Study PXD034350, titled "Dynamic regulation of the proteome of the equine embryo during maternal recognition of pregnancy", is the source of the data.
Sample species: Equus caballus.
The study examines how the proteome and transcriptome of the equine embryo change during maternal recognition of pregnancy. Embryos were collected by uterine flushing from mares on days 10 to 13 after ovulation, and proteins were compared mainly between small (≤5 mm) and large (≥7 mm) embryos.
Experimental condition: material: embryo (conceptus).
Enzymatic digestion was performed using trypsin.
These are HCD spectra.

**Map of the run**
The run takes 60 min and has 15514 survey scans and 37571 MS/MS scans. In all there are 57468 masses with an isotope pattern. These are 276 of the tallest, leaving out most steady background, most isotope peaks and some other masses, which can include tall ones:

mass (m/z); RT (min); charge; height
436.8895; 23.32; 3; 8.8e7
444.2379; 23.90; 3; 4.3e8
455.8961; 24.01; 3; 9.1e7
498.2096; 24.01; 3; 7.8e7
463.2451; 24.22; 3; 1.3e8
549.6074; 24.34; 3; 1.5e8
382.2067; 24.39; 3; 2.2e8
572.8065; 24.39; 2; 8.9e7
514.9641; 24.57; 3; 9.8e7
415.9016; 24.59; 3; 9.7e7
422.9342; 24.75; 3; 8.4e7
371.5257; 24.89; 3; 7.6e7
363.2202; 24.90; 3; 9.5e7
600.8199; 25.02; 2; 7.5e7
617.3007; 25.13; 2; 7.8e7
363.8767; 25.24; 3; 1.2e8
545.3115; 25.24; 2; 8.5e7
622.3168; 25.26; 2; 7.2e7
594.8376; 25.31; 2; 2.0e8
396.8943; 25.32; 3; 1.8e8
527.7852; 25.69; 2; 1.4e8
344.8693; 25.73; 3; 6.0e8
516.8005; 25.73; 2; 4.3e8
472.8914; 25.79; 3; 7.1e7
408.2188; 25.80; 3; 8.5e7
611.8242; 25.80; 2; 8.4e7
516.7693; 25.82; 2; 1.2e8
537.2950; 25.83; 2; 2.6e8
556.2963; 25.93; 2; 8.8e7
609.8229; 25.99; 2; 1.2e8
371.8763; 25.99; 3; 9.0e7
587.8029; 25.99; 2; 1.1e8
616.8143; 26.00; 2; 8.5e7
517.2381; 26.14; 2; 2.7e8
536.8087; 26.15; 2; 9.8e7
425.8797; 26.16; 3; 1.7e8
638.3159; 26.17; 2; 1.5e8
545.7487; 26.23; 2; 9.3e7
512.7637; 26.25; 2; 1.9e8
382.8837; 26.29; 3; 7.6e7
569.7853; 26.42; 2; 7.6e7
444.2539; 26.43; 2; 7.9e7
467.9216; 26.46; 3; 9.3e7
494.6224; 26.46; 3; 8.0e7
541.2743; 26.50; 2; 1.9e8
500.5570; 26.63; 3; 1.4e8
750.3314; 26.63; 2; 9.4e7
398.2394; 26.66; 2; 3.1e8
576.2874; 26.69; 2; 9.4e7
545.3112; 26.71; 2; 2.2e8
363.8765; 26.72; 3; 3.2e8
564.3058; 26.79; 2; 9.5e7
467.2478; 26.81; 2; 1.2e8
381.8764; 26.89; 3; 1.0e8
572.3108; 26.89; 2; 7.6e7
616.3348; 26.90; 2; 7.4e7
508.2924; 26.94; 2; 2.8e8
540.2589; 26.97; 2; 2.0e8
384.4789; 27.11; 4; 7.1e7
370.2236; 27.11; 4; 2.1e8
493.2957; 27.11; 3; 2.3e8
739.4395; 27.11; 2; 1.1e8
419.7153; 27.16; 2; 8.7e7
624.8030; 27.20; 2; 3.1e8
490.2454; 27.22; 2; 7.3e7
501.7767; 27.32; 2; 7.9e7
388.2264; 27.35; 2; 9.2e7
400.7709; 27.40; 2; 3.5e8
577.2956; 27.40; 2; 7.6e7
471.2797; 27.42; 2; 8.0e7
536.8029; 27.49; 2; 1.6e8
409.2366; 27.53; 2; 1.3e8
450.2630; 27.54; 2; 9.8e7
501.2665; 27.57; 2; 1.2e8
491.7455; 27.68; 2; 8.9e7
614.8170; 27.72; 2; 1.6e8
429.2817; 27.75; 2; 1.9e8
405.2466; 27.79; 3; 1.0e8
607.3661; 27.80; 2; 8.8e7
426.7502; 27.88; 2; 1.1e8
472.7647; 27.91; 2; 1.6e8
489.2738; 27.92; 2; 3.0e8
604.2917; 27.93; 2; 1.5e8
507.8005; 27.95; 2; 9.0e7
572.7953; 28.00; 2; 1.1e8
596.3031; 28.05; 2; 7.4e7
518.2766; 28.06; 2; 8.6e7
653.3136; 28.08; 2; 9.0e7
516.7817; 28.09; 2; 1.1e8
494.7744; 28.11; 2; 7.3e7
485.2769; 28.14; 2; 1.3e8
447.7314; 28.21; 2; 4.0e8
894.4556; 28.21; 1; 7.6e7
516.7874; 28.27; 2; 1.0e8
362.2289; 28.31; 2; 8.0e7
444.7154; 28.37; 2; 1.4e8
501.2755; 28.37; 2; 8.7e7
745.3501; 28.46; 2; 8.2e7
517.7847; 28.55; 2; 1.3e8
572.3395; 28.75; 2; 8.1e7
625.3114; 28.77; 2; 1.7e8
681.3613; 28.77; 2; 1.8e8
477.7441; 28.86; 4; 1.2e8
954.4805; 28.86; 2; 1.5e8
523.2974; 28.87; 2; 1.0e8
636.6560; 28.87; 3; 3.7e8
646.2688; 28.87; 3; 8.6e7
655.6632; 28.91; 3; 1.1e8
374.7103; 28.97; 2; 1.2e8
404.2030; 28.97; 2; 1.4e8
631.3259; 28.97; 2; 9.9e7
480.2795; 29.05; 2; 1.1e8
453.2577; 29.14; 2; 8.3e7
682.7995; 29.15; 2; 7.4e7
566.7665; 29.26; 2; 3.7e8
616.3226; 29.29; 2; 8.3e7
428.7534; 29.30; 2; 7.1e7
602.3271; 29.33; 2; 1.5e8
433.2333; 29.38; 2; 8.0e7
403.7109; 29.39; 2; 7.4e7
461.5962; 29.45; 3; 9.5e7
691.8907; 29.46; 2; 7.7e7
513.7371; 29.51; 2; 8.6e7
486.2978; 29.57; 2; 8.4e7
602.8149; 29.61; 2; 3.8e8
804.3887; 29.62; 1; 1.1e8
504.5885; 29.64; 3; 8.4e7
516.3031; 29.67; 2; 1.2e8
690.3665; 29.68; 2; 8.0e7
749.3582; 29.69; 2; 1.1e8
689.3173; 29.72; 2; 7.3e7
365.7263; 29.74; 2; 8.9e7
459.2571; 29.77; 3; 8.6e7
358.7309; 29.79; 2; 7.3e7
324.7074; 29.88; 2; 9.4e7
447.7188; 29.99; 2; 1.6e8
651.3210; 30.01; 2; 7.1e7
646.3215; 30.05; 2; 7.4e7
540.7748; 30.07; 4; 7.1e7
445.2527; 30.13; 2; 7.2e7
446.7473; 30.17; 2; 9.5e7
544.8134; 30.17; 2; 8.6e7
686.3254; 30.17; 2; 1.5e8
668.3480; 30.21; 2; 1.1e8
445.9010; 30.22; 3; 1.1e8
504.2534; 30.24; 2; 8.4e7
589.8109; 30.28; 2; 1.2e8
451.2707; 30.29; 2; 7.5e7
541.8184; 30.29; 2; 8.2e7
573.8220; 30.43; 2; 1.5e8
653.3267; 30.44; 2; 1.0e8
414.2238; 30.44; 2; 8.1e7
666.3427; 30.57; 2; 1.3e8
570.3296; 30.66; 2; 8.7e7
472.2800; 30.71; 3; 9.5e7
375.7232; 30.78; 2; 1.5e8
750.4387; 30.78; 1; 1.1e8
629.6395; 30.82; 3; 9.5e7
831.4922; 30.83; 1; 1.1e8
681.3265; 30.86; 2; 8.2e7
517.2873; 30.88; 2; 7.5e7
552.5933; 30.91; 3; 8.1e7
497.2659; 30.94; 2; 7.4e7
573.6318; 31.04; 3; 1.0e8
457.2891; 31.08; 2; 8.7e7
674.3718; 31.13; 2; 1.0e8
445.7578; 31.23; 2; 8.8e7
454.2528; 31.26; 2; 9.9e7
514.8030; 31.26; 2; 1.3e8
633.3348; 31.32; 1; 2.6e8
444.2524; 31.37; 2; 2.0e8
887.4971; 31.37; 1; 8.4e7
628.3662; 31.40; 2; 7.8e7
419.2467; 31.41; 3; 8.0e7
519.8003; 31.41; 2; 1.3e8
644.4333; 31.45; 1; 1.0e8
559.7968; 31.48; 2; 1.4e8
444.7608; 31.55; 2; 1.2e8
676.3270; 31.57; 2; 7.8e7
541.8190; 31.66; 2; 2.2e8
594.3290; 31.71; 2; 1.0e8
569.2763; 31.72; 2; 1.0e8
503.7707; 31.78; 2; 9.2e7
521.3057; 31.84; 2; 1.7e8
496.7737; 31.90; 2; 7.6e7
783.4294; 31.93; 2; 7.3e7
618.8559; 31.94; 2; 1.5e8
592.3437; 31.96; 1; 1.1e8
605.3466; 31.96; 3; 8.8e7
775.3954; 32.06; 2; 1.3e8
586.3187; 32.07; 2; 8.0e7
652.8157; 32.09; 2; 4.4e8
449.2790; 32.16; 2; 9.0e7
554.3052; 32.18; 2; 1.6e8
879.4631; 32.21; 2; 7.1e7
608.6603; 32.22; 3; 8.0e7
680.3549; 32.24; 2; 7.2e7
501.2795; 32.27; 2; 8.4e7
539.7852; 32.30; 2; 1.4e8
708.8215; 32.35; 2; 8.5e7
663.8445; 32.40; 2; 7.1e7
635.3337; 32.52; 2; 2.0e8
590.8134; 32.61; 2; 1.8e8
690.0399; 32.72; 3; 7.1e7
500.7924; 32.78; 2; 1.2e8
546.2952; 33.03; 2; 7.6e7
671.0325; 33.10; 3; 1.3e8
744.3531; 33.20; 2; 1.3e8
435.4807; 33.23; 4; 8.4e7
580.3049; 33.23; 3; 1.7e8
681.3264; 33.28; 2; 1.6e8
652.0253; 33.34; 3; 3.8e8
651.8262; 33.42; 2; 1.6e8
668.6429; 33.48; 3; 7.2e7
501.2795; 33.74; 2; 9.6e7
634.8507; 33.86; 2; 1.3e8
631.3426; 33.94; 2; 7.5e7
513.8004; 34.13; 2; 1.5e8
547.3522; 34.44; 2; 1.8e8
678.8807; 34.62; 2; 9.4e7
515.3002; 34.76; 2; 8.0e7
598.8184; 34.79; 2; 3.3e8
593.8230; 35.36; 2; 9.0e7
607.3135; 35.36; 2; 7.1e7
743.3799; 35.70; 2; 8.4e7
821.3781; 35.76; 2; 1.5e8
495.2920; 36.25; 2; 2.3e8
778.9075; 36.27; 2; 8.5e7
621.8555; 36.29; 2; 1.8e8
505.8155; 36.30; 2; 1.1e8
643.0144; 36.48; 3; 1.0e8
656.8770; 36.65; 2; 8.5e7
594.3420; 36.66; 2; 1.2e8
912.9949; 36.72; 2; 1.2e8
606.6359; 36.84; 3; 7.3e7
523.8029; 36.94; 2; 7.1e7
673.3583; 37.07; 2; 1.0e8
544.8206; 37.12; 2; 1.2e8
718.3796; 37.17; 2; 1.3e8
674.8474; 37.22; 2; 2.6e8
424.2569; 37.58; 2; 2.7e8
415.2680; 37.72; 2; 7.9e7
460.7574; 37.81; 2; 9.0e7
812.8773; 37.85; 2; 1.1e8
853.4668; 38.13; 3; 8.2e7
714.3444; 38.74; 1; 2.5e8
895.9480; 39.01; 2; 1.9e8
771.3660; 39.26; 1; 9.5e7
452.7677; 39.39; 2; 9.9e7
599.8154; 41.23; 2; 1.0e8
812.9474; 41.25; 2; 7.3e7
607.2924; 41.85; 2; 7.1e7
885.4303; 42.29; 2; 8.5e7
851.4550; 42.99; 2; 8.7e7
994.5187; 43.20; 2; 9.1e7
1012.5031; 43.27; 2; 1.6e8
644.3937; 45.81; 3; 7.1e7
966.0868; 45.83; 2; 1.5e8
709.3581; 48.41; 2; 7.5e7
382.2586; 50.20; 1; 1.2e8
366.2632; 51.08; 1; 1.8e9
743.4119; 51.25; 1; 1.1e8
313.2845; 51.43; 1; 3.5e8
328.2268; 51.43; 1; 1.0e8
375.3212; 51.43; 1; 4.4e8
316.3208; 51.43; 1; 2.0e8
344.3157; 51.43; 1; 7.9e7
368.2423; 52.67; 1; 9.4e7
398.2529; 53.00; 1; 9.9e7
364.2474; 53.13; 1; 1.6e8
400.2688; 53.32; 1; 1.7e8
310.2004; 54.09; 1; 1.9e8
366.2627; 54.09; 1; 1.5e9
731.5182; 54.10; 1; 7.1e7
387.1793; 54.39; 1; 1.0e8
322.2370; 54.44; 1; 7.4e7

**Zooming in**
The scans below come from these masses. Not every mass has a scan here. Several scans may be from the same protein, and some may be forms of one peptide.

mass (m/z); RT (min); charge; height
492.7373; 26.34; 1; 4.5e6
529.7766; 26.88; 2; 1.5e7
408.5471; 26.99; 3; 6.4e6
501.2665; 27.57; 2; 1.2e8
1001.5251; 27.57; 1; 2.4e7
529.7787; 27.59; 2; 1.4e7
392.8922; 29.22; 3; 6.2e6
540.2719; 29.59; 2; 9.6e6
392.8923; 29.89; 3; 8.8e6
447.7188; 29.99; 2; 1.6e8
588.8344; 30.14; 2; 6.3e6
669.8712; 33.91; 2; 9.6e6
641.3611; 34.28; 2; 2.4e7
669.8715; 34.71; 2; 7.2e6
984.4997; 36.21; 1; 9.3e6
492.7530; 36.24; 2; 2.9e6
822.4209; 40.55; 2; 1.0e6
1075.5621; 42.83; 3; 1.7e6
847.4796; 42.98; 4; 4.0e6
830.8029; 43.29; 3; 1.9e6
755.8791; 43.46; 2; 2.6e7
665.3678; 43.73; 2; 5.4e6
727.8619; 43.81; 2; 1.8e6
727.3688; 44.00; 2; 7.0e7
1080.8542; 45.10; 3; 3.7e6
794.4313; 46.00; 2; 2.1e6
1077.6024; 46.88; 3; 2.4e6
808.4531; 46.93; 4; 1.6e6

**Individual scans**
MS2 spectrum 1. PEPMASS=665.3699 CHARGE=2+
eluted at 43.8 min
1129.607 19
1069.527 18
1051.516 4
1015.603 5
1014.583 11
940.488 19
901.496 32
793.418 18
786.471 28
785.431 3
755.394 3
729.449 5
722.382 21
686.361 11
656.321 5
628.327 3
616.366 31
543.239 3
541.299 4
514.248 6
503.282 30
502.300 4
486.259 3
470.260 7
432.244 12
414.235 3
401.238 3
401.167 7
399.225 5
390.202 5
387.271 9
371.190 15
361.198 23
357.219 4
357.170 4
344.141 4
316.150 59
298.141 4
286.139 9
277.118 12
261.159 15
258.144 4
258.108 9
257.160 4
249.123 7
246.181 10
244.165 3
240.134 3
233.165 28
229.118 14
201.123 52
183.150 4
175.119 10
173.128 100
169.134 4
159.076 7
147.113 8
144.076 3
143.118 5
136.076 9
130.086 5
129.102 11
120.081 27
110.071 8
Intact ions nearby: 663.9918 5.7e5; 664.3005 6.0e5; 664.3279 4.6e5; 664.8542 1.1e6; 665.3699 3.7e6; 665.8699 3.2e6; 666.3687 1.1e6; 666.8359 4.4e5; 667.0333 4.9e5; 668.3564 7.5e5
Match: SLDLDGIIAE(+57.02)VK
How sure: 0.90
Source protein: Keratin, type II cytoskeletal 8 (KRT8, F6WKL7) (or a close relative)
Assigned peaks:
y1-H2O	129.102
y1-NH3	130.086
y1	147.113
a2	173.128
b2	201.123
internal LD	229.118
y2	246.181
internal AE(+57.02)	258.108
internal E(+57.02)V-CO	258.144
internal E(+57.02)V	286.139
b3-H2O	298.141
b3	316.150
internal IAE(+57.02)	371.190
internal LDGI	399.225
internal DLDG	401.167
y3-H2O	414.235
y3	432.244
internal IAE(+57.02)V	470.260
y4-NH3	486.259
y4	503.282
y5	616.366
y6	729.449
y7	786.471
y8	901.496
y9	1014.583
y10	1129.607

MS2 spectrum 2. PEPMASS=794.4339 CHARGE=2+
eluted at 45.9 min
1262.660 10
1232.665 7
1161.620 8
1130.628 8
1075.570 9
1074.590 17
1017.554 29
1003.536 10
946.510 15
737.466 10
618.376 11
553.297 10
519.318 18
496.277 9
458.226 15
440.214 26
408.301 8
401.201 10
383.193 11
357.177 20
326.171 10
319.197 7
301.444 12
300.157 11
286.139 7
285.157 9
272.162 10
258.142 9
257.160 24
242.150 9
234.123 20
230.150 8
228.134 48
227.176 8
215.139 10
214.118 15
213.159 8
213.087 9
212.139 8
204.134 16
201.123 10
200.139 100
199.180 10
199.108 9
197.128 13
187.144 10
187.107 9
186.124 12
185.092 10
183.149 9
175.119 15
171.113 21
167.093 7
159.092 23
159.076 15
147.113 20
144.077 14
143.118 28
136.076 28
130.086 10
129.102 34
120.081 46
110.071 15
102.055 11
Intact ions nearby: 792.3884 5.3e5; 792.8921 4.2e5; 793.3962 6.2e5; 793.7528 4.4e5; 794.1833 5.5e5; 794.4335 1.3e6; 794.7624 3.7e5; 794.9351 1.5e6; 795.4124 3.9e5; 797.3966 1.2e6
Match: (+57.02)-GLETIANDVVSLATK
How sure: 0.60
Close rivals: GLE(+57.02)TIANDVVSLATK (0.10)
Source protein: Acetyltransferase component of pyruvate dehydrogenase complex (DLAT, A0A9L0TBB9), if the peptide is right
Assigned peaks for the leading candidate:
immonium E	102.055
y1-H2O	129.102
y1-NH3	130.086
y1	147.113
a2	200.139
b2	228.134
y2-H2O	230.150
internal SLA	272.162
y3	319.197
b3	357.177
internal DVVS	401.201
b4-H2O	440.214
b4	458.226
y5	519.318
b5-H2O	553.297
y6	618.376
y9	946.510
y10	1017.554
y11	1130.628

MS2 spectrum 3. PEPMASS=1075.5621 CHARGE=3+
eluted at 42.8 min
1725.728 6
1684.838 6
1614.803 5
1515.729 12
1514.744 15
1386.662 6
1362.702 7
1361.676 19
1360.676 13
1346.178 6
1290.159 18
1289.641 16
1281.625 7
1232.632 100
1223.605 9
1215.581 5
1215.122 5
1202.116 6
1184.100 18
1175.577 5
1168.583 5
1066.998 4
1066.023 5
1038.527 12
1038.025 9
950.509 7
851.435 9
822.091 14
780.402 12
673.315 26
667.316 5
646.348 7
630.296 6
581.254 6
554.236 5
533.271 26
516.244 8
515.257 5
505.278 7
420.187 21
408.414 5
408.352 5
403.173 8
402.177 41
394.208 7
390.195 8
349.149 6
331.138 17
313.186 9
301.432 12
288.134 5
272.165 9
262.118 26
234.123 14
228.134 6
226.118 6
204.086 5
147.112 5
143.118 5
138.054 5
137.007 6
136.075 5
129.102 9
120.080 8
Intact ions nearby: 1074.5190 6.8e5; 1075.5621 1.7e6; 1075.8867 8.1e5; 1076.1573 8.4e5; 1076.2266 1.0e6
Match: NFSAIINPPQAC(+57.02)ILAVGASEDRLLPADNEK with an M+1 precursor
How sure: 0.90
Source protein: Acetyltransferase component of pyruvate dehydrogenase complex (DLAT, A0A9L0TBB9)
Assigned peaks:
immonium F	120.080
y1-H2O	129.102
y1	147.112
internal PQ	226.118
internal IN	228.134
a2	234.123
b2	262.118
b3-H2O	331.138
b3	349.149
y3	390.195
internal PPQA	394.208
b4-H2O	402.177
b4	420.187
a5	505.278
b5-H2O	515.257
b5-NH3	516.244
b5	533.271
internal PPQAC(+57.02)	554.236
b6	646.348
internal PPQAC(+57.02)I	667.316
y6	673.315
y22-NH3(2+)	1175.577
y22(2+)	1184.100
y23-H2O(2+)	1223.605
y23(2+)	1232.632
y11-H2O	1281.625
y24(2+)	1289.641
y25(2+)	1346.178
y12	1386.662
y14	1514.744
y16	1684.838

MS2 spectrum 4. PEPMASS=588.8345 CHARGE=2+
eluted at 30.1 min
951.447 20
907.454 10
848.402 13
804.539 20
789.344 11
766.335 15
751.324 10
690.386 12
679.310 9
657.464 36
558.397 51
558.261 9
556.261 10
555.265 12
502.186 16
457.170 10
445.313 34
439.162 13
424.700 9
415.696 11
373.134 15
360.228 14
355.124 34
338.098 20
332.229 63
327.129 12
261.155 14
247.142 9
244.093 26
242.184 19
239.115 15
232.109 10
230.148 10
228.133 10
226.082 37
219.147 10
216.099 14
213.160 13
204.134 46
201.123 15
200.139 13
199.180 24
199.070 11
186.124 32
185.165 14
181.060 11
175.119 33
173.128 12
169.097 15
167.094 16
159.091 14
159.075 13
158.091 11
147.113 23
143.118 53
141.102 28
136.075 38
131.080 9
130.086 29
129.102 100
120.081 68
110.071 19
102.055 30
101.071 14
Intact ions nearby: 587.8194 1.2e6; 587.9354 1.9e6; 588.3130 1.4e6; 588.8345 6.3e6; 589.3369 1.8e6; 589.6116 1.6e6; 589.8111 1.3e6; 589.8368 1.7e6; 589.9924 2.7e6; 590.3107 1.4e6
Match: ENEFVLIK(+57.02)K
How sure: 0.70
Close rivals: ENEFVLLK(+57.02)K (0.05)
Source protein: Keratin, type II cytoskeletal 8 (KRT8, F6WKL7) (or a close relative), if the peptide is right
Assigned peaks for the leading candidate:
a1	102.055
immonium F	120.081
y1-H2O	129.102
y1-NH3	130.086
y1	147.113
a2	216.099
b2-H2O	226.082
b2	244.093
y2	332.229
b3-H2O	355.124
internal FVL	360.228
b3	373.134
y3	445.313
y4	558.397
y5	657.464
y6	804.539

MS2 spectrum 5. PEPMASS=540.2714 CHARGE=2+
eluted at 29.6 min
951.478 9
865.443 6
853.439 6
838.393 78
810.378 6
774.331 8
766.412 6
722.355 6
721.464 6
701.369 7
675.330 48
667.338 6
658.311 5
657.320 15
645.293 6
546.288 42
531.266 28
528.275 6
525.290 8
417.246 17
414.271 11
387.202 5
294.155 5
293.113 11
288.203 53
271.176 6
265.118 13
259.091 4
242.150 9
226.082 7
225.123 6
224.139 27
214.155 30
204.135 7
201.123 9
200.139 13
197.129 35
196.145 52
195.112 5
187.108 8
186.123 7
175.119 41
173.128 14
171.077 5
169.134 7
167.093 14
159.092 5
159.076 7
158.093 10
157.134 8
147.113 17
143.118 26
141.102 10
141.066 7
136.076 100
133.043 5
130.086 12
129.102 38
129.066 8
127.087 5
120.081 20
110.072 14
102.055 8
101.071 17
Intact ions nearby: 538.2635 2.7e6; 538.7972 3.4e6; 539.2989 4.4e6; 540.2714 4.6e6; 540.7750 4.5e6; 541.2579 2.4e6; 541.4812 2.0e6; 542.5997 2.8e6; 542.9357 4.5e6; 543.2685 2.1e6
Match: QLYEEEIR
How sure: 0.99
Source protein: Keratin, type II cytoskeletal 8 (KRT8, F6WKL7) (or a close relative)
Assigned peaks:
a1	101.071
immonium E	102.055
immonium Y	136.076
y1-NH3	158.093
y1	175.119
a2	214.155
b2-H2O	224.139
b2-NH3	225.123
b2	242.150
internal EE	259.091
internal YE-CO	265.118
y2-NH3	271.176
y2	288.203
internal YE	293.113
b3-H2O	387.202
y3	417.246
y4-H2O	528.275
prec-H2O(2+)	531.266
y4	546.288
b5-H2O	645.293
y5-H2O	657.320
y5	675.330
b6-H2O	774.331
y6	838.393
y7	951.478

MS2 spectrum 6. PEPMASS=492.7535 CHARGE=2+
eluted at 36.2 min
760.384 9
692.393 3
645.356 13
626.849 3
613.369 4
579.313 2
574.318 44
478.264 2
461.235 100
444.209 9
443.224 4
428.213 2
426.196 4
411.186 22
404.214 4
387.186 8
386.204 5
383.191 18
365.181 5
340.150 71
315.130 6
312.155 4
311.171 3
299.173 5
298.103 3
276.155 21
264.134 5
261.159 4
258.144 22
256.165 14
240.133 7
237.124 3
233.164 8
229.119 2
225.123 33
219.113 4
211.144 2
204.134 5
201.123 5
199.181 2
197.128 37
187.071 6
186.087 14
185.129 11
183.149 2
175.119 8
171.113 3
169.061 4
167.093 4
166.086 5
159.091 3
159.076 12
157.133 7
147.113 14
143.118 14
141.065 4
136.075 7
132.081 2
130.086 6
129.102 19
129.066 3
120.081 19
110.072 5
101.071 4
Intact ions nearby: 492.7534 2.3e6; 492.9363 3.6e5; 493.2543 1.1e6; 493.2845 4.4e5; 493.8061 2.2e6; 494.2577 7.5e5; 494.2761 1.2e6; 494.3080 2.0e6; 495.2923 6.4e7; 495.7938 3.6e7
Match: (-17.03)-QLDALGQEK
How sure: 0.99
Source protein: Keratin, type II cytoskeletal 8 (KRT8, F6WKL7) (or a close relative)
Assigned peaks:
immonium Q	101.071
y1-H2O	129.102
y1-NH3	130.086
internal LG-CO	143.118
y1	147.113
internal AL-CO	157.133
internal DA-CO	159.076
internal LG	171.113
internal AL	185.129
internal GQ	186.087
internal DA	187.071
a2	197.128
internal LD-CO	201.123
b2	225.123
internal LD	229.119
y2-H2O	258.144
y2	276.155
internal LGQ	299.173
a3	312.155
internal GQE	315.130
b3	340.150
a4	383.191
y3-H2O	386.204
y3-NH3	387.186
y3	404.214
b4	411.186
internal LGQE	428.213
y4-H2O	443.224
y4-NH3	444.209
y4	461.235
y5	574.318
y6	645.356
y7	760.384

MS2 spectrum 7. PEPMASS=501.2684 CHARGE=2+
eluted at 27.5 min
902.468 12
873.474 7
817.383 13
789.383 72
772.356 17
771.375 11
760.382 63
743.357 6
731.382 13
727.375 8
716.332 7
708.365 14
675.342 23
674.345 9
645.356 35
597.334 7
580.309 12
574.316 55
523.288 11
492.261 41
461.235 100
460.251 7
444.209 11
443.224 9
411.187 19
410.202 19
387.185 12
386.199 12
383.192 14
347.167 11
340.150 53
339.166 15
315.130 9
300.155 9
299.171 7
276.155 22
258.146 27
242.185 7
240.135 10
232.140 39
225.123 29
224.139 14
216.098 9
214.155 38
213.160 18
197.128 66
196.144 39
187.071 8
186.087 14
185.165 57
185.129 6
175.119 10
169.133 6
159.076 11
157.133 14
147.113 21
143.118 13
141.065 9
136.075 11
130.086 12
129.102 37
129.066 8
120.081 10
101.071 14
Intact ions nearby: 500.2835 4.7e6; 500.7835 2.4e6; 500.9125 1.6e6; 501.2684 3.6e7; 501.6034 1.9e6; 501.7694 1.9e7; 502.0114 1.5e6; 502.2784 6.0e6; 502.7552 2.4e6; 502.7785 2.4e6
Against scan 6, this peptide measures about 17.03 Da heavier. The peaks in common include that scan's y1, y2, y4, y5, y6 and y7.
Match: QLDALGQEK
How sure: 0.99
Source protein: Keratin, type II cytoskeletal 8 (KRT8, F6WKL7) (or a close relative)
Assigned peaks:
a1	101.071
y1-H2O	129.102
y1-NH3	130.086
y1	147.113
internal AL-CO	157.133
internal DA-CO	159.076
internal AL	185.129
internal GQ	186.087
internal DA	187.071
a2	214.155
b2-H2O	224.139
b2-NH3	225.123
y2-H2O	258.146
y2	276.155
internal LGQ	299.171
internal LDA	300.155
internal GQE	315.130
b3-H2O	339.166
b3-NH3	340.150
y3-H2O	386.199
y3-NH3	387.185
b4-H2O	410.202
b4-NH3	411.187
y4-H2O	443.224
y4-NH3	444.209
y4	461.235
prec-H2O(2+)	492.261
b5-H2O	523.288
y5	574.316
b6-H2O	580.309
y6	645.356
b7-H2O	708.365
y7-NH3	743.357
y7	760.382
y8	873.474

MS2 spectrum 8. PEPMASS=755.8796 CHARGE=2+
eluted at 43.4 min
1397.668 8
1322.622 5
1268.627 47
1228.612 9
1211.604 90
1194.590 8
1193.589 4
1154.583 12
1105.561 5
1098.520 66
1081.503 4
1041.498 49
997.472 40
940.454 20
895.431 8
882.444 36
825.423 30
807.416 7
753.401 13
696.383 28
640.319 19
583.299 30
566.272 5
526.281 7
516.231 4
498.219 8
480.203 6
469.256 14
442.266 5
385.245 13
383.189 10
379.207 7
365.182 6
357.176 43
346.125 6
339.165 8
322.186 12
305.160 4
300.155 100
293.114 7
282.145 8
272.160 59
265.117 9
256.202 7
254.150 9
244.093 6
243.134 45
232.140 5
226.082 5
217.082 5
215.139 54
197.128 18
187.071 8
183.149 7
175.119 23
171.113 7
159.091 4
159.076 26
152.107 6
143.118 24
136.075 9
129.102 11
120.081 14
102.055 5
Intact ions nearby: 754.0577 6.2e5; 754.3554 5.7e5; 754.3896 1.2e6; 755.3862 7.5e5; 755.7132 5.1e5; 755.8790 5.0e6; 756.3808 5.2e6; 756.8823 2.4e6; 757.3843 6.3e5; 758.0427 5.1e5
Match: LE(+57.02)GLTDEINFFR
How sure: 0.35
Close rivals: (+57.02)-LEGLTDEINFFR (0.20); LEGLTD(+57.02)EINFFR (0.15)
Source protein: Keratin, type II cytoskeletal 8 (KRT8, F6WKL7) (or a close relative), if the peptide is right
Assigned peaks for the leading candidate:
immonium E	102.055
immonium F	120.081
internal GL-CO	143.118
internal GL	171.113
y1	175.119
internal LT-H2O	197.128
internal LT	215.139
internal TD	217.082
internal E(+57.02)G-H2O	226.082
internal EI	243.134
internal E(+57.02)G	244.093
a2	272.160
b2-H2O	282.145
b2	300.155
y2-NH3	305.160
y2	322.186
b3-H2O	339.165
internal TDE	346.125
b3	357.176
y3	469.256
y4-NH3	566.272
y4	583.299
y5	696.383
y6-H2O	807.416
y6	825.423
y7	940.454
y8	1041.498
y9	1154.583
y10-H2O	1193.589
y10	1211.604
y11	1397.668

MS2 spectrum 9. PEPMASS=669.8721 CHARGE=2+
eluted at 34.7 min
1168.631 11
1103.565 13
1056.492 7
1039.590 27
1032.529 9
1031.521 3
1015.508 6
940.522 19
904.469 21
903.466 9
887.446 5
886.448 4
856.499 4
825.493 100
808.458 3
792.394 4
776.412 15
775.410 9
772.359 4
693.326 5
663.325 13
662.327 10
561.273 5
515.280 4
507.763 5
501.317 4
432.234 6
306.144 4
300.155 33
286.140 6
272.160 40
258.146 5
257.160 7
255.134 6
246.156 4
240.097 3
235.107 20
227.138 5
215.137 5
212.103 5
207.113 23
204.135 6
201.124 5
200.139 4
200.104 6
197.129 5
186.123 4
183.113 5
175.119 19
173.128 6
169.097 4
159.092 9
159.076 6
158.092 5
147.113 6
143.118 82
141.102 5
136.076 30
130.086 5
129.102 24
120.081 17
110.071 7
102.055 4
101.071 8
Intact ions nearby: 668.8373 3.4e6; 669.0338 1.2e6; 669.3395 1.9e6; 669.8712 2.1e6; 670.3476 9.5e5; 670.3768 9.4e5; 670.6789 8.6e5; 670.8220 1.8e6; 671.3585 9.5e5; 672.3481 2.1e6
Match: (+57.02)-LEVDPNIQVVR
How sure: 0.80
Source protein: Keratin, type II cytoskeletal 8 (KRT8, F6WKL7) (or a close relative), if the peptide is right
Assigned peaks:
immonium Q	101.071
immonium E	102.055
a1	143.118
y1-NH3	158.092
y1	175.119
internal PN	212.103
y2-NH3	257.160
a2	272.160
b2	300.155
y4	501.317
y7	825.493
y8	940.522
y9	1039.590
y10	1168.631

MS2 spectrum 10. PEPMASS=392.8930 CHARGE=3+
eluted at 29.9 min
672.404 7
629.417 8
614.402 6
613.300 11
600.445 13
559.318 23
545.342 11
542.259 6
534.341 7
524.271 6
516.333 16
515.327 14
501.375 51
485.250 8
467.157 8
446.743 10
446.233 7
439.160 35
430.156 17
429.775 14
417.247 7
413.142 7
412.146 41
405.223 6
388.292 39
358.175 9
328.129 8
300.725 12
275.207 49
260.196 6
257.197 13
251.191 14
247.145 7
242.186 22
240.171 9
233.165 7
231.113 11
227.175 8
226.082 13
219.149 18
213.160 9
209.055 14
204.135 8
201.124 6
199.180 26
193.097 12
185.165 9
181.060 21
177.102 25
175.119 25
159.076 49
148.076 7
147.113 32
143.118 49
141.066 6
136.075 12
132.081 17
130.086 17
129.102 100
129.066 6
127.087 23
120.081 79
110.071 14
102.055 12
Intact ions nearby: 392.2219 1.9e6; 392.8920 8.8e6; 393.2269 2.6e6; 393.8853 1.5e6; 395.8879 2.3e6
Match: ENE(+57.02)FVLIKK
How sure: 0.55
Close rivals: (+57.02)-ENEFVLIKK (0.10)
Source protein: Keratin, type II cytoskeletal 8 (KRT8, F6WKL7) (or a close relative), if the peptide is right
Assigned peaks for the leading candidate:
a1	102.055
immonium F	120.081
y1-H2O	129.102
y1-NH3	130.086
y1	147.113
b2-H2O	226.082
y4(2+)	251.191
y2-H2O	257.197
y2	275.207
y5(2+)	300.725
y3	388.292
b3-H2O	412.146
b3	430.156
y4	501.375
y5	600.445

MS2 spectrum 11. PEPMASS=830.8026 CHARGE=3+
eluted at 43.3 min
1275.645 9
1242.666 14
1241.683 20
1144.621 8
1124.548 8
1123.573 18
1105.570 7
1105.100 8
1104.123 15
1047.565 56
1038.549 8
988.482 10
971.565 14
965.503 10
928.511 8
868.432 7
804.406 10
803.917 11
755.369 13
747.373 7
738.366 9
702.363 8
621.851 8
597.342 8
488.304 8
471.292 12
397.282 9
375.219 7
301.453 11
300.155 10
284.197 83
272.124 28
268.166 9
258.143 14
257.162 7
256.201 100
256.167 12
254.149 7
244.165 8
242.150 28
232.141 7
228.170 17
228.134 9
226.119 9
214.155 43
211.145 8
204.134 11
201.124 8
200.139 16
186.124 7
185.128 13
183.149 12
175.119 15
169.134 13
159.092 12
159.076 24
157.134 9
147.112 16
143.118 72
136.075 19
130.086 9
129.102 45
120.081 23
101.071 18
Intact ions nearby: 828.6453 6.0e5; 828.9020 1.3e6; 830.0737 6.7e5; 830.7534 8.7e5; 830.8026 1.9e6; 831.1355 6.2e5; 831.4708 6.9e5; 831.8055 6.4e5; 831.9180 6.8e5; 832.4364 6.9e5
Match: (+57.02)-ILIPEGTRDVPLGTPLC(+57.02)IIVEK
How sure: 0.40
Source protein: Acetyltransferase component of pyruvate dehydrogenase complex (DLAT, A0A9L0TBB9), if the peptide is right
Assigned peaks:
y1-H2O	129.102
y1-NH3	130.086
a1	143.118
y1	147.112
a2	256.201
y2-H2O	258.143
internal PLG	268.166
b2	284.197
y3	375.219
b3	397.282
y4	488.304
internal PLC(+57.02)II	597.342
y11(2+)	621.851
y8	971.565
y19-H2O(2+)	1038.549
y19(2+)	1047.565
y20(2+)	1104.123

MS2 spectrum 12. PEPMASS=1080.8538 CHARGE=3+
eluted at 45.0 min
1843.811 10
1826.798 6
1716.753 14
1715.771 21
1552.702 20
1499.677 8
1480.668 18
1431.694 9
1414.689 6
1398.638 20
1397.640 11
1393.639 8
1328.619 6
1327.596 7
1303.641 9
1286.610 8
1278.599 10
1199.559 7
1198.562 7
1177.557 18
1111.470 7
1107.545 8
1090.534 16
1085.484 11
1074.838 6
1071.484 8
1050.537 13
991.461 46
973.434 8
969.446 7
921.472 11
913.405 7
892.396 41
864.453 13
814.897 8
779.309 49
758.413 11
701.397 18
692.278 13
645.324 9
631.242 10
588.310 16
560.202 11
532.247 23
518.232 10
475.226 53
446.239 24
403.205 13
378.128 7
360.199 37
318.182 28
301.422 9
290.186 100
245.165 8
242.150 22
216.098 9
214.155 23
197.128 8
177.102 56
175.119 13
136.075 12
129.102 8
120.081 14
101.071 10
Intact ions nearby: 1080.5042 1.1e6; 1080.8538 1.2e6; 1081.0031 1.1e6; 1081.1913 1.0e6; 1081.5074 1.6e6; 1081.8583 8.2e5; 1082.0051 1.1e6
Match: QLYEEEIRELQSQISDTSVVLS(+27.99)M(+15.99)DNNR
How sure: 0.10
Close rivals: QLYEEEIRELQSQISDTS(+27.99)VVLSM(+15.99)DNNR (0.10); QLYEEEIRELQS(+27.99)QISDTSVVLSM(+15.99)DNNR (0.05); QLYEEEIRELQSQISDT(+27.99)SVVLSM(+15.99)DNNR (0.05)
Source protein: Keratin, type II cytoskeletal 8 (KRT8, F6WKL7) (or a close relative), if the peptide is right
Assigned peaks for the leading candidate:
a1	101.071
immonium Y	136.075
y1	175.119
a2	214.155
b2	242.150
y3	403.205
y4	518.232
b13-H2O(2+)	814.897
y17(2+)	969.446
prec-H2O(3+)	1074.838
b10-NH3	1286.610
b10	1303.641
b11-NH3	1414.689
b11	1431.694

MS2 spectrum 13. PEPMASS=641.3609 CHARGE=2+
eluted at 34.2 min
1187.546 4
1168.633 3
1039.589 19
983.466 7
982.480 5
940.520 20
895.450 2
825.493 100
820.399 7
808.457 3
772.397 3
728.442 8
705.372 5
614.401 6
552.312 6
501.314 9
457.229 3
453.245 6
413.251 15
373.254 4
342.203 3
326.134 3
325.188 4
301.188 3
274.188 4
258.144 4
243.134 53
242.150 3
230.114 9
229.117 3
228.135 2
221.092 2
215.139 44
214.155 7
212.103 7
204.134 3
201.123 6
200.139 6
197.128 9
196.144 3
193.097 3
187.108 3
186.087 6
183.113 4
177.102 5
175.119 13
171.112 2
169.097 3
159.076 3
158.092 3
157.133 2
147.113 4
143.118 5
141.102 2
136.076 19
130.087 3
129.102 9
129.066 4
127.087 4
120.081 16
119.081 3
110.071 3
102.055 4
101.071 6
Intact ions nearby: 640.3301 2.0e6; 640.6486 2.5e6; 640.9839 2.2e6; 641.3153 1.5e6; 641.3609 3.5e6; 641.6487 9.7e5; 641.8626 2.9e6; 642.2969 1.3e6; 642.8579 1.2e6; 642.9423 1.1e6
Match: LEVDPNIQVVR
How sure: 0.99
Source protein: Keratin, type II cytoskeletal 8 (KRT8, F6WKL7) (or a close relative)
Assigned peaks:
immonium Q	101.071
immonium E	102.055
y1-NH3	158.092
y1	175.119
internal NI-CO	200.139
internal EV-CO	201.123
internal PN	212.103
internal IQ-CO	214.155
a2	215.139
internal NI	228.135
internal EV	229.117
internal IQ	242.150
b2	243.134
y2	274.188
internal PNI	325.188
b3	342.203
y3	373.254
y7(2+)	413.251
internal PNIQ	453.245
b4	457.229
y4	501.314
internal PNIQV	552.312
y5	614.401
y6	728.442
y7	825.493
y8	940.520
y9	1039.589
y10	1168.633

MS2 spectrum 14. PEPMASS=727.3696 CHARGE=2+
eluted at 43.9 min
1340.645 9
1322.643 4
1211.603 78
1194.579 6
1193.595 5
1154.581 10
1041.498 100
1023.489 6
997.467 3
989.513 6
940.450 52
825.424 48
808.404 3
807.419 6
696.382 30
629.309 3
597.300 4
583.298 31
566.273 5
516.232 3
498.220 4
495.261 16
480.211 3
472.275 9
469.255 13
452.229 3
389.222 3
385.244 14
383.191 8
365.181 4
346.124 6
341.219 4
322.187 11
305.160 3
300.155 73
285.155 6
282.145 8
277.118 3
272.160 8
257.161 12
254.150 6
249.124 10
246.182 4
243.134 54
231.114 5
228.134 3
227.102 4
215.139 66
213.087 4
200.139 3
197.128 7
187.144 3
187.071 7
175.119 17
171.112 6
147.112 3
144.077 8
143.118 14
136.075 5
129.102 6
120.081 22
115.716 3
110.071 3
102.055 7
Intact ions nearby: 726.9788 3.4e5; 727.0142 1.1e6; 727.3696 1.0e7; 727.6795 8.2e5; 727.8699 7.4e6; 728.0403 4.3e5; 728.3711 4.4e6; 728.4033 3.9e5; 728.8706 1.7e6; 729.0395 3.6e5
Match: LEGLTDEINFFR
How sure: 0.99
Source protein: Keratin, type II cytoskeletal 8 (KRT8, F6WKL7) (or a close relative)
Assigned peaks:
immonium E	102.055
immonium F	120.081
internal GL-CO	143.118
internal GL	171.112
y1	175.119
internal EG	187.071
internal IN-CO	200.139
a2	215.139
internal IN	228.134
b2	243.134
a3	272.160
b3-H2O	282.145
b3	300.155
y2-NH3	305.160
y2	322.187
internal TDE	346.124
y3-NH3	452.229
y3	469.255
y4-NH3	566.273
y4	583.298
y10-H2O(2+)	597.300
b6	629.309
y5	696.382
y6-H2O	807.419
y6-NH3	808.404
y6	825.424
y7	940.450
y8-H2O	1023.489
y8	1041.498
y9	1154.581
y10-H2O	1193.595
y10-NH3	1194.579
y10	1211.603
y11-H2O	1322.643
y11	1340.645

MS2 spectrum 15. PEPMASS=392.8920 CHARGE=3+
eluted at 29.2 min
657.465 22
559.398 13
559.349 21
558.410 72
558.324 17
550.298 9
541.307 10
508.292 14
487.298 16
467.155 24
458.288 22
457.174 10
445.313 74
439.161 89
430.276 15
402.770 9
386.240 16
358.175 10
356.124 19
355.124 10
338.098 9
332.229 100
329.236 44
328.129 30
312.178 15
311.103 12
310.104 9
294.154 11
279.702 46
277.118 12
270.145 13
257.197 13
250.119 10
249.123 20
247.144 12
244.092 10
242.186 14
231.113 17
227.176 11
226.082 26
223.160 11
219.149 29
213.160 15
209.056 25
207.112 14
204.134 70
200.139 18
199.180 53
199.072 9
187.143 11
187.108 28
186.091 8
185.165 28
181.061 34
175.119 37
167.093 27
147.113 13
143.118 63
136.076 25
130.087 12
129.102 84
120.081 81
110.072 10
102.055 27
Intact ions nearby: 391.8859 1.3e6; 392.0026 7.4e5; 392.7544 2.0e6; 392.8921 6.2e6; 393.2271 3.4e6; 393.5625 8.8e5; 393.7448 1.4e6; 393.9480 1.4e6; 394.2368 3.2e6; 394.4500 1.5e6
Match: ENEFVLIK(+57.02)K
How sure: 0.65
Close rivals: ENEFVLLK(+57.02)K (0.05)
Source protein: Keratin, type II cytoskeletal 8 (KRT8, F6WKL7) (or a close relative), if the peptide is right
Assigned peaks for the leading candidate:
a1	102.055
immonium F	120.081
y1-H2O	129.102
y1-NH3	130.087
y1	147.113
y3(2+)	223.160
b2-H2O	226.082
b2	244.092
y4(2+)	279.702
y5(2+)	329.236
y2	332.229
b3-H2O	355.124
y6(2+)	402.770
y3	445.313
y7-H2O(2+)	458.288
y5	657.465

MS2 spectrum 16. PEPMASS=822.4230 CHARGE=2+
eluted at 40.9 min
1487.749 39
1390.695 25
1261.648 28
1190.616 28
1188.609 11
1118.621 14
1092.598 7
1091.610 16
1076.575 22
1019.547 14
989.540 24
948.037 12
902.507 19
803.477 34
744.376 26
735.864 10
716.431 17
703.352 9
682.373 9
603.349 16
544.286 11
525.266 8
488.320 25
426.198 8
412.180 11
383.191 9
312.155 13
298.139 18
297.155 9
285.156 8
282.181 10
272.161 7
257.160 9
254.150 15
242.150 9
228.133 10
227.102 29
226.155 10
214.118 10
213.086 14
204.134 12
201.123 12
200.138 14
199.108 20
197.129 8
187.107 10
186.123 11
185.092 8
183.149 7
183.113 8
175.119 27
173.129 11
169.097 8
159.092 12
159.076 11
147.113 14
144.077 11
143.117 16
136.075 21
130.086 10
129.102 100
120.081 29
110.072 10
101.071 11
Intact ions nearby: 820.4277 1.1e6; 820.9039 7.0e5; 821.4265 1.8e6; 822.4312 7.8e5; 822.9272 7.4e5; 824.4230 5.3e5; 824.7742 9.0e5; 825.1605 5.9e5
Match: (+57.02)-VPEANSSWLDTVIR
How sure: 0.85
Source protein: Acetyltransferase component of pyruvate dehydrogenase complex (DLAT, A0A9L0TBB9)
Assigned peaks:
a1	129.102
immonium W	159.092
internal TV-CO	173.129
y1	175.119
internal TV-H2O	183.113
internal PE-CO	199.108
internal TV	201.123
a2	226.155
internal PE	227.102
b2	254.150
internal PEA	298.139
b3	383.191
internal PEAN	412.180
y4	488.320
y5	603.349
y6	716.431
y13-NH3(2+)	735.864
y13(2+)	744.376
y7	902.507
y8	989.540
y9	1076.575
y10	1190.616
y11	1261.648
y12	1390.695
y13	1487.749

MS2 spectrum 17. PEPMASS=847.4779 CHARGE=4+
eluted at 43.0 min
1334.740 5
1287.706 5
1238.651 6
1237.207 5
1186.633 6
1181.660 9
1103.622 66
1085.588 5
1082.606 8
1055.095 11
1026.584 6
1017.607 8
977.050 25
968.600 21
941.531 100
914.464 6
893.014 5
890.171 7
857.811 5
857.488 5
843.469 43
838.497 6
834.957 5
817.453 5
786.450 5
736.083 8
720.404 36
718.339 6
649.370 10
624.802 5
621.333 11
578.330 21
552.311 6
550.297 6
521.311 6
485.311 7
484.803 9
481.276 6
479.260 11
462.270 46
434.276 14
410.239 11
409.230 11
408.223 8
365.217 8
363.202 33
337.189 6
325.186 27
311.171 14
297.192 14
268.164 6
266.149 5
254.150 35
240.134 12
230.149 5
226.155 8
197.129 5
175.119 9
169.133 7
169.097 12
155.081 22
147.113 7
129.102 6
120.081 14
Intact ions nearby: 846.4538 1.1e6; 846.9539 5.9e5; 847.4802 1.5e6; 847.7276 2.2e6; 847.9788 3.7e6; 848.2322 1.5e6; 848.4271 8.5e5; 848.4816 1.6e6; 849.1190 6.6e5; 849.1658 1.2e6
Match: AAPAPAAAVPPPAVPGVAPVPTGVFTDIPISNIRR
How sure: 0.98
Source protein: Acetyltransferase component of pyruvate dehydrogenase complex (DLAT, A0A9L0TBB9)
Assigned peaks:
immonium F	120.081
internal PG	155.081
internal AP	169.097
internal VP-CO	169.133
y1	175.119
internal VP	197.129
b3	240.134
internal VPG	254.150
internal PAP	266.149
internal AVP	268.164
b4	311.171
internal AVPG	325.186
internal APAP	337.189
internal PPPA	363.202
internal AVPP	365.217
b5	408.223
internal PAAAV	410.239
internal PPPAV	462.270
b6	479.260
y8(2+)	484.803
internal PAVPGV	521.311
b7	550.297
b8	621.333
b9	720.404
y21(3+)	736.083
b10	817.453
y15-NH3(2+)	834.957
y7-NH3	838.497
y15(2+)	843.469
y25(3+)	857.488
y17(2+)	941.531
y8	968.600
y18(2+)	977.050
y19(2+)	1026.584
y20(2+)	1055.095
b13	1082.606
y21(2+)	1103.622
b14	1181.660
y24(2+)	1237.207

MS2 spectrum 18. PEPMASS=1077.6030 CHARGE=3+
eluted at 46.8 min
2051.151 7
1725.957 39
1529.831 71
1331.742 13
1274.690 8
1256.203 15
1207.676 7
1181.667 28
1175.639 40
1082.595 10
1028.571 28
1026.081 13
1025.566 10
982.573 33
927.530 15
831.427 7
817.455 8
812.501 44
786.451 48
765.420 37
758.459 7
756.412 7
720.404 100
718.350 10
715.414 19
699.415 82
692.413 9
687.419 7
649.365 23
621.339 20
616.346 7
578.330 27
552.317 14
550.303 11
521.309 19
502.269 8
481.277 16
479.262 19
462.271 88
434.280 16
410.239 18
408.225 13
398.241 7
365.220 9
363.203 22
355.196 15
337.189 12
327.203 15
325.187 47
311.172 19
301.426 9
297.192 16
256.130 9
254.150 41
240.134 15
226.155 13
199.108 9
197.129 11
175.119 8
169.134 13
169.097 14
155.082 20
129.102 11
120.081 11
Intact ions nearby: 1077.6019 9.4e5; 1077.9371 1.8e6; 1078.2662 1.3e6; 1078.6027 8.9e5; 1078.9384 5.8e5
Against scan 17, the neutral mass is about 156.10 Da lighter. Shared peaks include scan 17's b6, b7, b8, b9, b10, b13, b14 and y1. Moved by the same mass, divided by the ion's charge: that scan's y8 to 812.501 (y7 here), y15(2+) to 765.420 (y14(2+) here), y21(2+) to 1025.566 (y20(2+) here).
Match: AAPAPAAAVPPPAVPGVAPVPTGVFTDIPISNIR
How sure: 0.99
Source protein: Acetyltransferase component of pyruvate dehydrogenase complex (DLAT, A0A9L0TBB9)
Assigned peaks:
immonium F	120.081
internal PG	155.082
internal AP	169.097
internal VP-CO	169.134
y1	175.119
internal VP	197.129
internal PT	199.108
b3	240.134
internal VPG	254.150
internal PTG	256.130
b4	311.172
internal AVPG	325.187
internal APAP	337.189
internal VPTG	355.196
internal PPPA	363.203
internal AVPP	365.220
y7-NH3(2+)	398.241
b5	408.225
internal PAAAV	410.239
internal PPPAV	462.271
b6	479.262
internal PTGVF	502.269
internal PAVPGV	521.309
b7	550.303
b8	621.339
a9	692.413
y6	699.415
b9	720.404
y14-H2O(2+)	756.412
y14(2+)	765.420
y7	812.501
b10	817.455
y8	927.530
y20(2+)	1025.566
y9	1028.571
b13	1082.595
y10	1175.639
b14	1181.667
y24(2+)	1207.676
y25(2+)	1256.203
y12	1331.742
y14	1529.831
y16	1725.957

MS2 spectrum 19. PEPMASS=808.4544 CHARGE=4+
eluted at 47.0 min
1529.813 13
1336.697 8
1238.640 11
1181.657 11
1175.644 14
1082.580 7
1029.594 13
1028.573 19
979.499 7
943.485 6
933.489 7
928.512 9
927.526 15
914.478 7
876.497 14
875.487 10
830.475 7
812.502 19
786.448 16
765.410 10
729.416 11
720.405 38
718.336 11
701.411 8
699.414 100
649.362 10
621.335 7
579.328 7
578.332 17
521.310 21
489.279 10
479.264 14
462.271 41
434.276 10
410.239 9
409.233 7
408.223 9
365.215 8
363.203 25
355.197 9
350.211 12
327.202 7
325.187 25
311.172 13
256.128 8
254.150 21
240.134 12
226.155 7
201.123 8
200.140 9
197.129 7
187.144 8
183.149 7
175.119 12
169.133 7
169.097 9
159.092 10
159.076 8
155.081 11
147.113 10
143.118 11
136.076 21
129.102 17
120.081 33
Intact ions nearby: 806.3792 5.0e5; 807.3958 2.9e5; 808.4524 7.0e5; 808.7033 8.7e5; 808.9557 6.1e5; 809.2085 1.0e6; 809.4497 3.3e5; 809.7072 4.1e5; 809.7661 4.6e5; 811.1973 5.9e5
Same neutral mass as scan 18, at another charge and at about the same time. Shared peaks include that scan's y1, y6, y7, y8, y9, y10, y14 and y14(2+).
Match: AAPAPAAAVPPPAVPGVAPVPTGVFTDIPISNIR
How sure: 0.90
Source protein: Acetyltransferase component of pyruvate dehydrogenase complex (DLAT, A0A9L0TBB9)
Assigned peaks:
immonium F	120.081
internal PG	155.081
internal TG	159.076
internal AP	169.097
internal VP-CO	169.133
y1	175.119
internal VP	197.129
internal IS	201.123
b3	240.134
internal VPG	254.150
internal PTG	256.128
b4	311.172
internal AVPG	325.187
y6(2+)	350.211
internal VPTG	355.197
internal PPPA	363.203
internal AVPP	365.215
b5	408.223
internal PAAAV	410.239
internal PPPAV	462.271
b6	479.264
y4	489.279
internal PAVPGV	521.310
y10-H2O(2+)	579.328
b8	621.335
y6	699.414
b9	720.405
y14(2+)	765.410
y7	812.502
y8	927.526
y9	1028.573
y10	1175.644
b14	1181.657
y14	1529.813

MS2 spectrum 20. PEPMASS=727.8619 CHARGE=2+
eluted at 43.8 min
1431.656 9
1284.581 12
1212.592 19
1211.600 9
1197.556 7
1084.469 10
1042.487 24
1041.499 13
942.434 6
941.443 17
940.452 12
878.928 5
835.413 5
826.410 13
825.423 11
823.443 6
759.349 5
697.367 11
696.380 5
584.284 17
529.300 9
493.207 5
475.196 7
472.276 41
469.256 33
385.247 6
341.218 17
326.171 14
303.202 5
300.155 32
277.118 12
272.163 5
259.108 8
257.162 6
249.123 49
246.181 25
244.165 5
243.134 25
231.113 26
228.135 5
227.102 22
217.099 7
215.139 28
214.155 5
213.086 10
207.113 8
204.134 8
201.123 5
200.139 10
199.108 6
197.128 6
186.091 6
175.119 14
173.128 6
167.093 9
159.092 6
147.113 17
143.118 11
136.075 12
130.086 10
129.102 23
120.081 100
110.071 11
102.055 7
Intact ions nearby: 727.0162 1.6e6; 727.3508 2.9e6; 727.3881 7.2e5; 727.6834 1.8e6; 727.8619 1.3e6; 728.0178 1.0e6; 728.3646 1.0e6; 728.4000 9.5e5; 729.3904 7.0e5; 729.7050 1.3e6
Relative to scan 14, the neutral mass is about 0.98 Da heavier. The peaks in common include that scan's b2, b3, y1 and y3. Shifted by that mass: that scan's y4 to 584.284, y5 to 697.367, y6 to 826.410, y7 to 941.443, y8 to 1042.487.
Match: LEGLTDEIN(+0.98)FFR
How sure: 0.99
Source protein: Keratin, type II cytoskeletal 8 (KRT8, F6WKL7) (or a close relative)
Assigned peaks:
immonium E	102.055
immonium F	120.081
y1	175.119
a2	215.139
b2	243.134
a3	272.163
b3	300.155
y3	469.256
y4	584.284
y5	697.367
y6	826.410
y7	941.443
y8	1042.487
y10	1212.592

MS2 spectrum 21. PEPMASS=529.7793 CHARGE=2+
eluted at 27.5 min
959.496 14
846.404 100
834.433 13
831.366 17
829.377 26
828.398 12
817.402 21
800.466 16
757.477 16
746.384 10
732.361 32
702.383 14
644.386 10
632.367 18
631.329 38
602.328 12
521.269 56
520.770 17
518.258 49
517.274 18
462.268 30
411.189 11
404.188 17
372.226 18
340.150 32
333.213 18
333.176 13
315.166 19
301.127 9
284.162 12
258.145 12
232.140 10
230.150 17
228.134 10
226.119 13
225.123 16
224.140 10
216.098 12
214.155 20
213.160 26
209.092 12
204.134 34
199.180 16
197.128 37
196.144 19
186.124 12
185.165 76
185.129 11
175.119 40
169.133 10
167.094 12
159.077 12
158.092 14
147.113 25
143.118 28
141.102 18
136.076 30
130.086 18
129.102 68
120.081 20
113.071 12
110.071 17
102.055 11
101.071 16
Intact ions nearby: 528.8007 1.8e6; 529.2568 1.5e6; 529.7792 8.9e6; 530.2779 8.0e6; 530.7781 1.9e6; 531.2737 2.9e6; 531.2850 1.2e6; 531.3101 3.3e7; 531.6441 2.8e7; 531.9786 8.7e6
Against scan 7, the neutral mass is about 57.02 Da heavier. Recurring here: that scan's y1. Moved by the same mass: that scan's y2 to 333.176, y4 to 518.258, y5 to 631.329, y6 to 702.383, y7 to 817.402.
Match: QLDALGQE(+57.02)K
How sure: 0.75
Source protein: Keratin, type II cytoskeletal 8 (KRT8, F6WKL7) (or a close relative), if the peptide is right
Assigned peaks:
a1	101.071
y1-H2O	129.102
y1-NH3	130.086
y1	147.113
a2	214.155
b2-H2O	224.140
b2-NH3	225.123
y2-H2O	315.166
y2	333.176
b3-NH3	340.150
b4-NH3	411.189
y4	518.258
prec-H2O(2+)	520.770
prec-NH3(2+)	521.269
y5	631.329
y6	702.383
y7	817.402

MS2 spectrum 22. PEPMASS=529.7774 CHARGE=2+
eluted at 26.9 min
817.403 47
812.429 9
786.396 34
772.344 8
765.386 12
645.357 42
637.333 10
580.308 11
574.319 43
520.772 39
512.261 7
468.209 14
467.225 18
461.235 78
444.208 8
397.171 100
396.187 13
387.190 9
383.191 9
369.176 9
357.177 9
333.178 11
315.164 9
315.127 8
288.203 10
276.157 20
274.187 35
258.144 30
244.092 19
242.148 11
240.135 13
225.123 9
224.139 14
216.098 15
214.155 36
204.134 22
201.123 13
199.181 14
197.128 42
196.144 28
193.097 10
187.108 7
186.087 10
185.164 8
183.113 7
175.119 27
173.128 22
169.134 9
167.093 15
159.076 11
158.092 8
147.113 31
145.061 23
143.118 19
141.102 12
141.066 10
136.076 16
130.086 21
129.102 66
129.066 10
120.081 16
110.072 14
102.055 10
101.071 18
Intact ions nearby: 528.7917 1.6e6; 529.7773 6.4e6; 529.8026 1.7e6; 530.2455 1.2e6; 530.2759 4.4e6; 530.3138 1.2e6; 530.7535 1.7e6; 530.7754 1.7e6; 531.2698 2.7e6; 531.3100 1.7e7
Compared with scan 7, this peptide measures about 57.02 Da heavier. Recurring here: scan 7's y1, y2, y4, y5 and y6. Shifted by that mass: scan 7's y7 to 817.403.
Match: QLD(+57.02)ALGQEK
How sure: 0.75
Source protein: Keratin, type II cytoskeletal 8 (KRT8, F6WKL7) (or a close relative), if the peptide is right
Assigned peaks:
a1	101.071
immonium E	102.055
y1-H2O	129.102
y1-NH3	130.086
y1	147.113
internal GQ-CO	158.092
internal GQ	186.087
a2	214.155
internal D(+57.02)A-CO	216.098
b2-H2O	224.139
b2-NH3	225.123
b2	242.148
internal D(+57.02)A	244.092
y2-H2O	258.144
y2	276.157
internal GQE	315.127
internal LD(+57.02)A	357.177
y3-NH3	387.190
b3-H2O	396.187
b3-NH3	397.171
y4-NH3	444.208
y4	461.235
b4-H2O	467.225
b4-NH3	468.209
prec-H2O(2+)	520.772
y5	574.319
b5-H2O	580.308
b6-H2O	637.333
y6	645.357
b7-H2O	765.386
y7	817.403

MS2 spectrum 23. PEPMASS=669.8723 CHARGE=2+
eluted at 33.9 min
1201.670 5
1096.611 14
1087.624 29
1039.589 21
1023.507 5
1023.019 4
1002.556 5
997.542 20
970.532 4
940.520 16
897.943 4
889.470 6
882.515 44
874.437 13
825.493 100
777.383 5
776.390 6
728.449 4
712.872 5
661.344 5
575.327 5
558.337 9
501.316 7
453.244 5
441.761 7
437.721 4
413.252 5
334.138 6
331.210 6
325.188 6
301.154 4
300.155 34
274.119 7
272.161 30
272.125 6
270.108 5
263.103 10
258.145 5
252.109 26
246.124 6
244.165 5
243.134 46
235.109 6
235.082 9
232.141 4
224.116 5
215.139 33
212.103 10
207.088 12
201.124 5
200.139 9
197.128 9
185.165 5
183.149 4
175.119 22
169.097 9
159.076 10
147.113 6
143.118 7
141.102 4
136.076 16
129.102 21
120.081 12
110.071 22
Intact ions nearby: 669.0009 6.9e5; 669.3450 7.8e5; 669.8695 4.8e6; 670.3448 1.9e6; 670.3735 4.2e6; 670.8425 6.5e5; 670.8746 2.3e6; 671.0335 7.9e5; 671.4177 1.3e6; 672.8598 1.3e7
Match: LEVD(+57.02)PNIQVVR
How sure: 0.35
Close rivals: LE(+57.02)VDPNIQVVR (0.15); (+57.02)-LEVDPNIQVVR (0.15)
Source protein: Keratin, type II cytoskeletal 8 (KRT8, F6WKL7) (or a close relative), if the peptide is right
Assigned peaks for the leading candidate:
y1	175.119
a2	215.139
b2	243.134
internal PNI	325.188
y7(2+)	413.252
internal PNIQ	453.244
y4	501.316
y6	728.449
y7	825.493
y8	997.542
y9	1096.611

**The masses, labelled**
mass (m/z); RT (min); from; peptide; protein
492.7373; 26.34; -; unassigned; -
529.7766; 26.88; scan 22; QLD(+57.02)ALGQEK (uncertain); KRT8 (or a close relative), if the peptide is right
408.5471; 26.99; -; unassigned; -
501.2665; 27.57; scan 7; QLDALGQEK; KRT8 (or a close relative)
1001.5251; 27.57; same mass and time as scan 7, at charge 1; QLDALGQEK; KRT8 (or a close relative)
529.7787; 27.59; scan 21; QLDALGQE(+57.02)K (uncertain); KRT8 (or a close relative), if the peptide is right
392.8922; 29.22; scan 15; ENEFVLIK(+57.02)K (uncertain); KRT8 (or a close relative), if the peptide is right
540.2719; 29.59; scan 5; QLYEEEIR; KRT8 (or a close relative)
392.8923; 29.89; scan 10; ENE(+57.02)FVLIKK (uncertain); KRT8 (or a close relative), if the peptide is right
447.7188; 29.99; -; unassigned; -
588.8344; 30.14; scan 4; ENEFVLIK(+57.02)K (uncertain); KRT8 (or a close relative), if the peptide is right
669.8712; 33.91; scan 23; LEVD(+57.02)PNIQVVR (only a guess); KRT8 (or a close relative), if the peptide is right
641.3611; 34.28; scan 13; LEVDPNIQVVR; KRT8 (or a close relative)
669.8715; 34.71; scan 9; (+57.02)-LEVDPNIQVVR (uncertain); KRT8 (or a close relative), if the peptide is right
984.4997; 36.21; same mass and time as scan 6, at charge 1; (-17.03)-QLDALGQEK; KRT8 (or a close relative)
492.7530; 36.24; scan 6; (-17.03)-QLDALGQEK; KRT8 (or a close relative)
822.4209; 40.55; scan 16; (+57.02)-VPEANSSWLDTVIR; DLAT
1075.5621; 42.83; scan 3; NFSAIINPPQAC(+57.02)ILAVGASEDRLLPADNEK with an M+1 precursor; DLAT
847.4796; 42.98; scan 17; AAPAPAAAVPPPAVPGVAPVPTGVFTDIPISNIRR; DLAT
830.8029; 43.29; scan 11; (+57.02)-ILIPEGTRDVPLGTPLC(+57.02)IIVEK (only a guess); DLAT, if the peptide is right
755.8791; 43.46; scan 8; LE(+57.02)GLTDEINFFR (only a guess); KRT8 (or a close relative), if the peptide is right
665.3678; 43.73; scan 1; SLDLDGIIAE(+57.02)VK; KRT8 (or a close relative)
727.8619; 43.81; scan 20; LEGLTDEIN(+0.98)FFR; KRT8 (or a close relative)
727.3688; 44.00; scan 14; LEGLTDEINFFR; KRT8 (or a close relative)
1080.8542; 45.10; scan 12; QLYEEEIRELQSQISDTSVVLS(+27.99)M(+15.99)DNNR (only a guess); KRT8 (or a close relative), if the peptide is right
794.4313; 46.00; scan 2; (+57.02)-GLETIANDVVSLATK (uncertain); DLAT, if the peptide is right
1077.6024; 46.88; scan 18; AAPAPAAAVPPPAVPGVAPVPTGVFTDIPISNIR; DLAT
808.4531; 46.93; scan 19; AAPAPAAAVPPPAVPGVAPVPTGVFTDIPISNIR; DLAT

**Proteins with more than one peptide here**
- Scans 1, 5, 6, 7, 13, 14 and 20: 5 peptides of Keratin, type II cytoskeletal 8 (KRT8, F6WKL7). These scans cover residues 84-94, 156-164, 220-239 and 259-270 of its 492 residues. Scans 4, 8, 9, 10, 12, 15, 21, 22 and 23 may belong here too.
- Scans 3, 16, 17, 18 and 19: 4 peptides of Acetyltransferase component of pyruvate dehydrogenase complex (DLAT, A0A9L0TBB9). These scans cover residues 412-446, 507-520 and 591-620 of its 663 residues. Scans 2 and 11 may belong here too.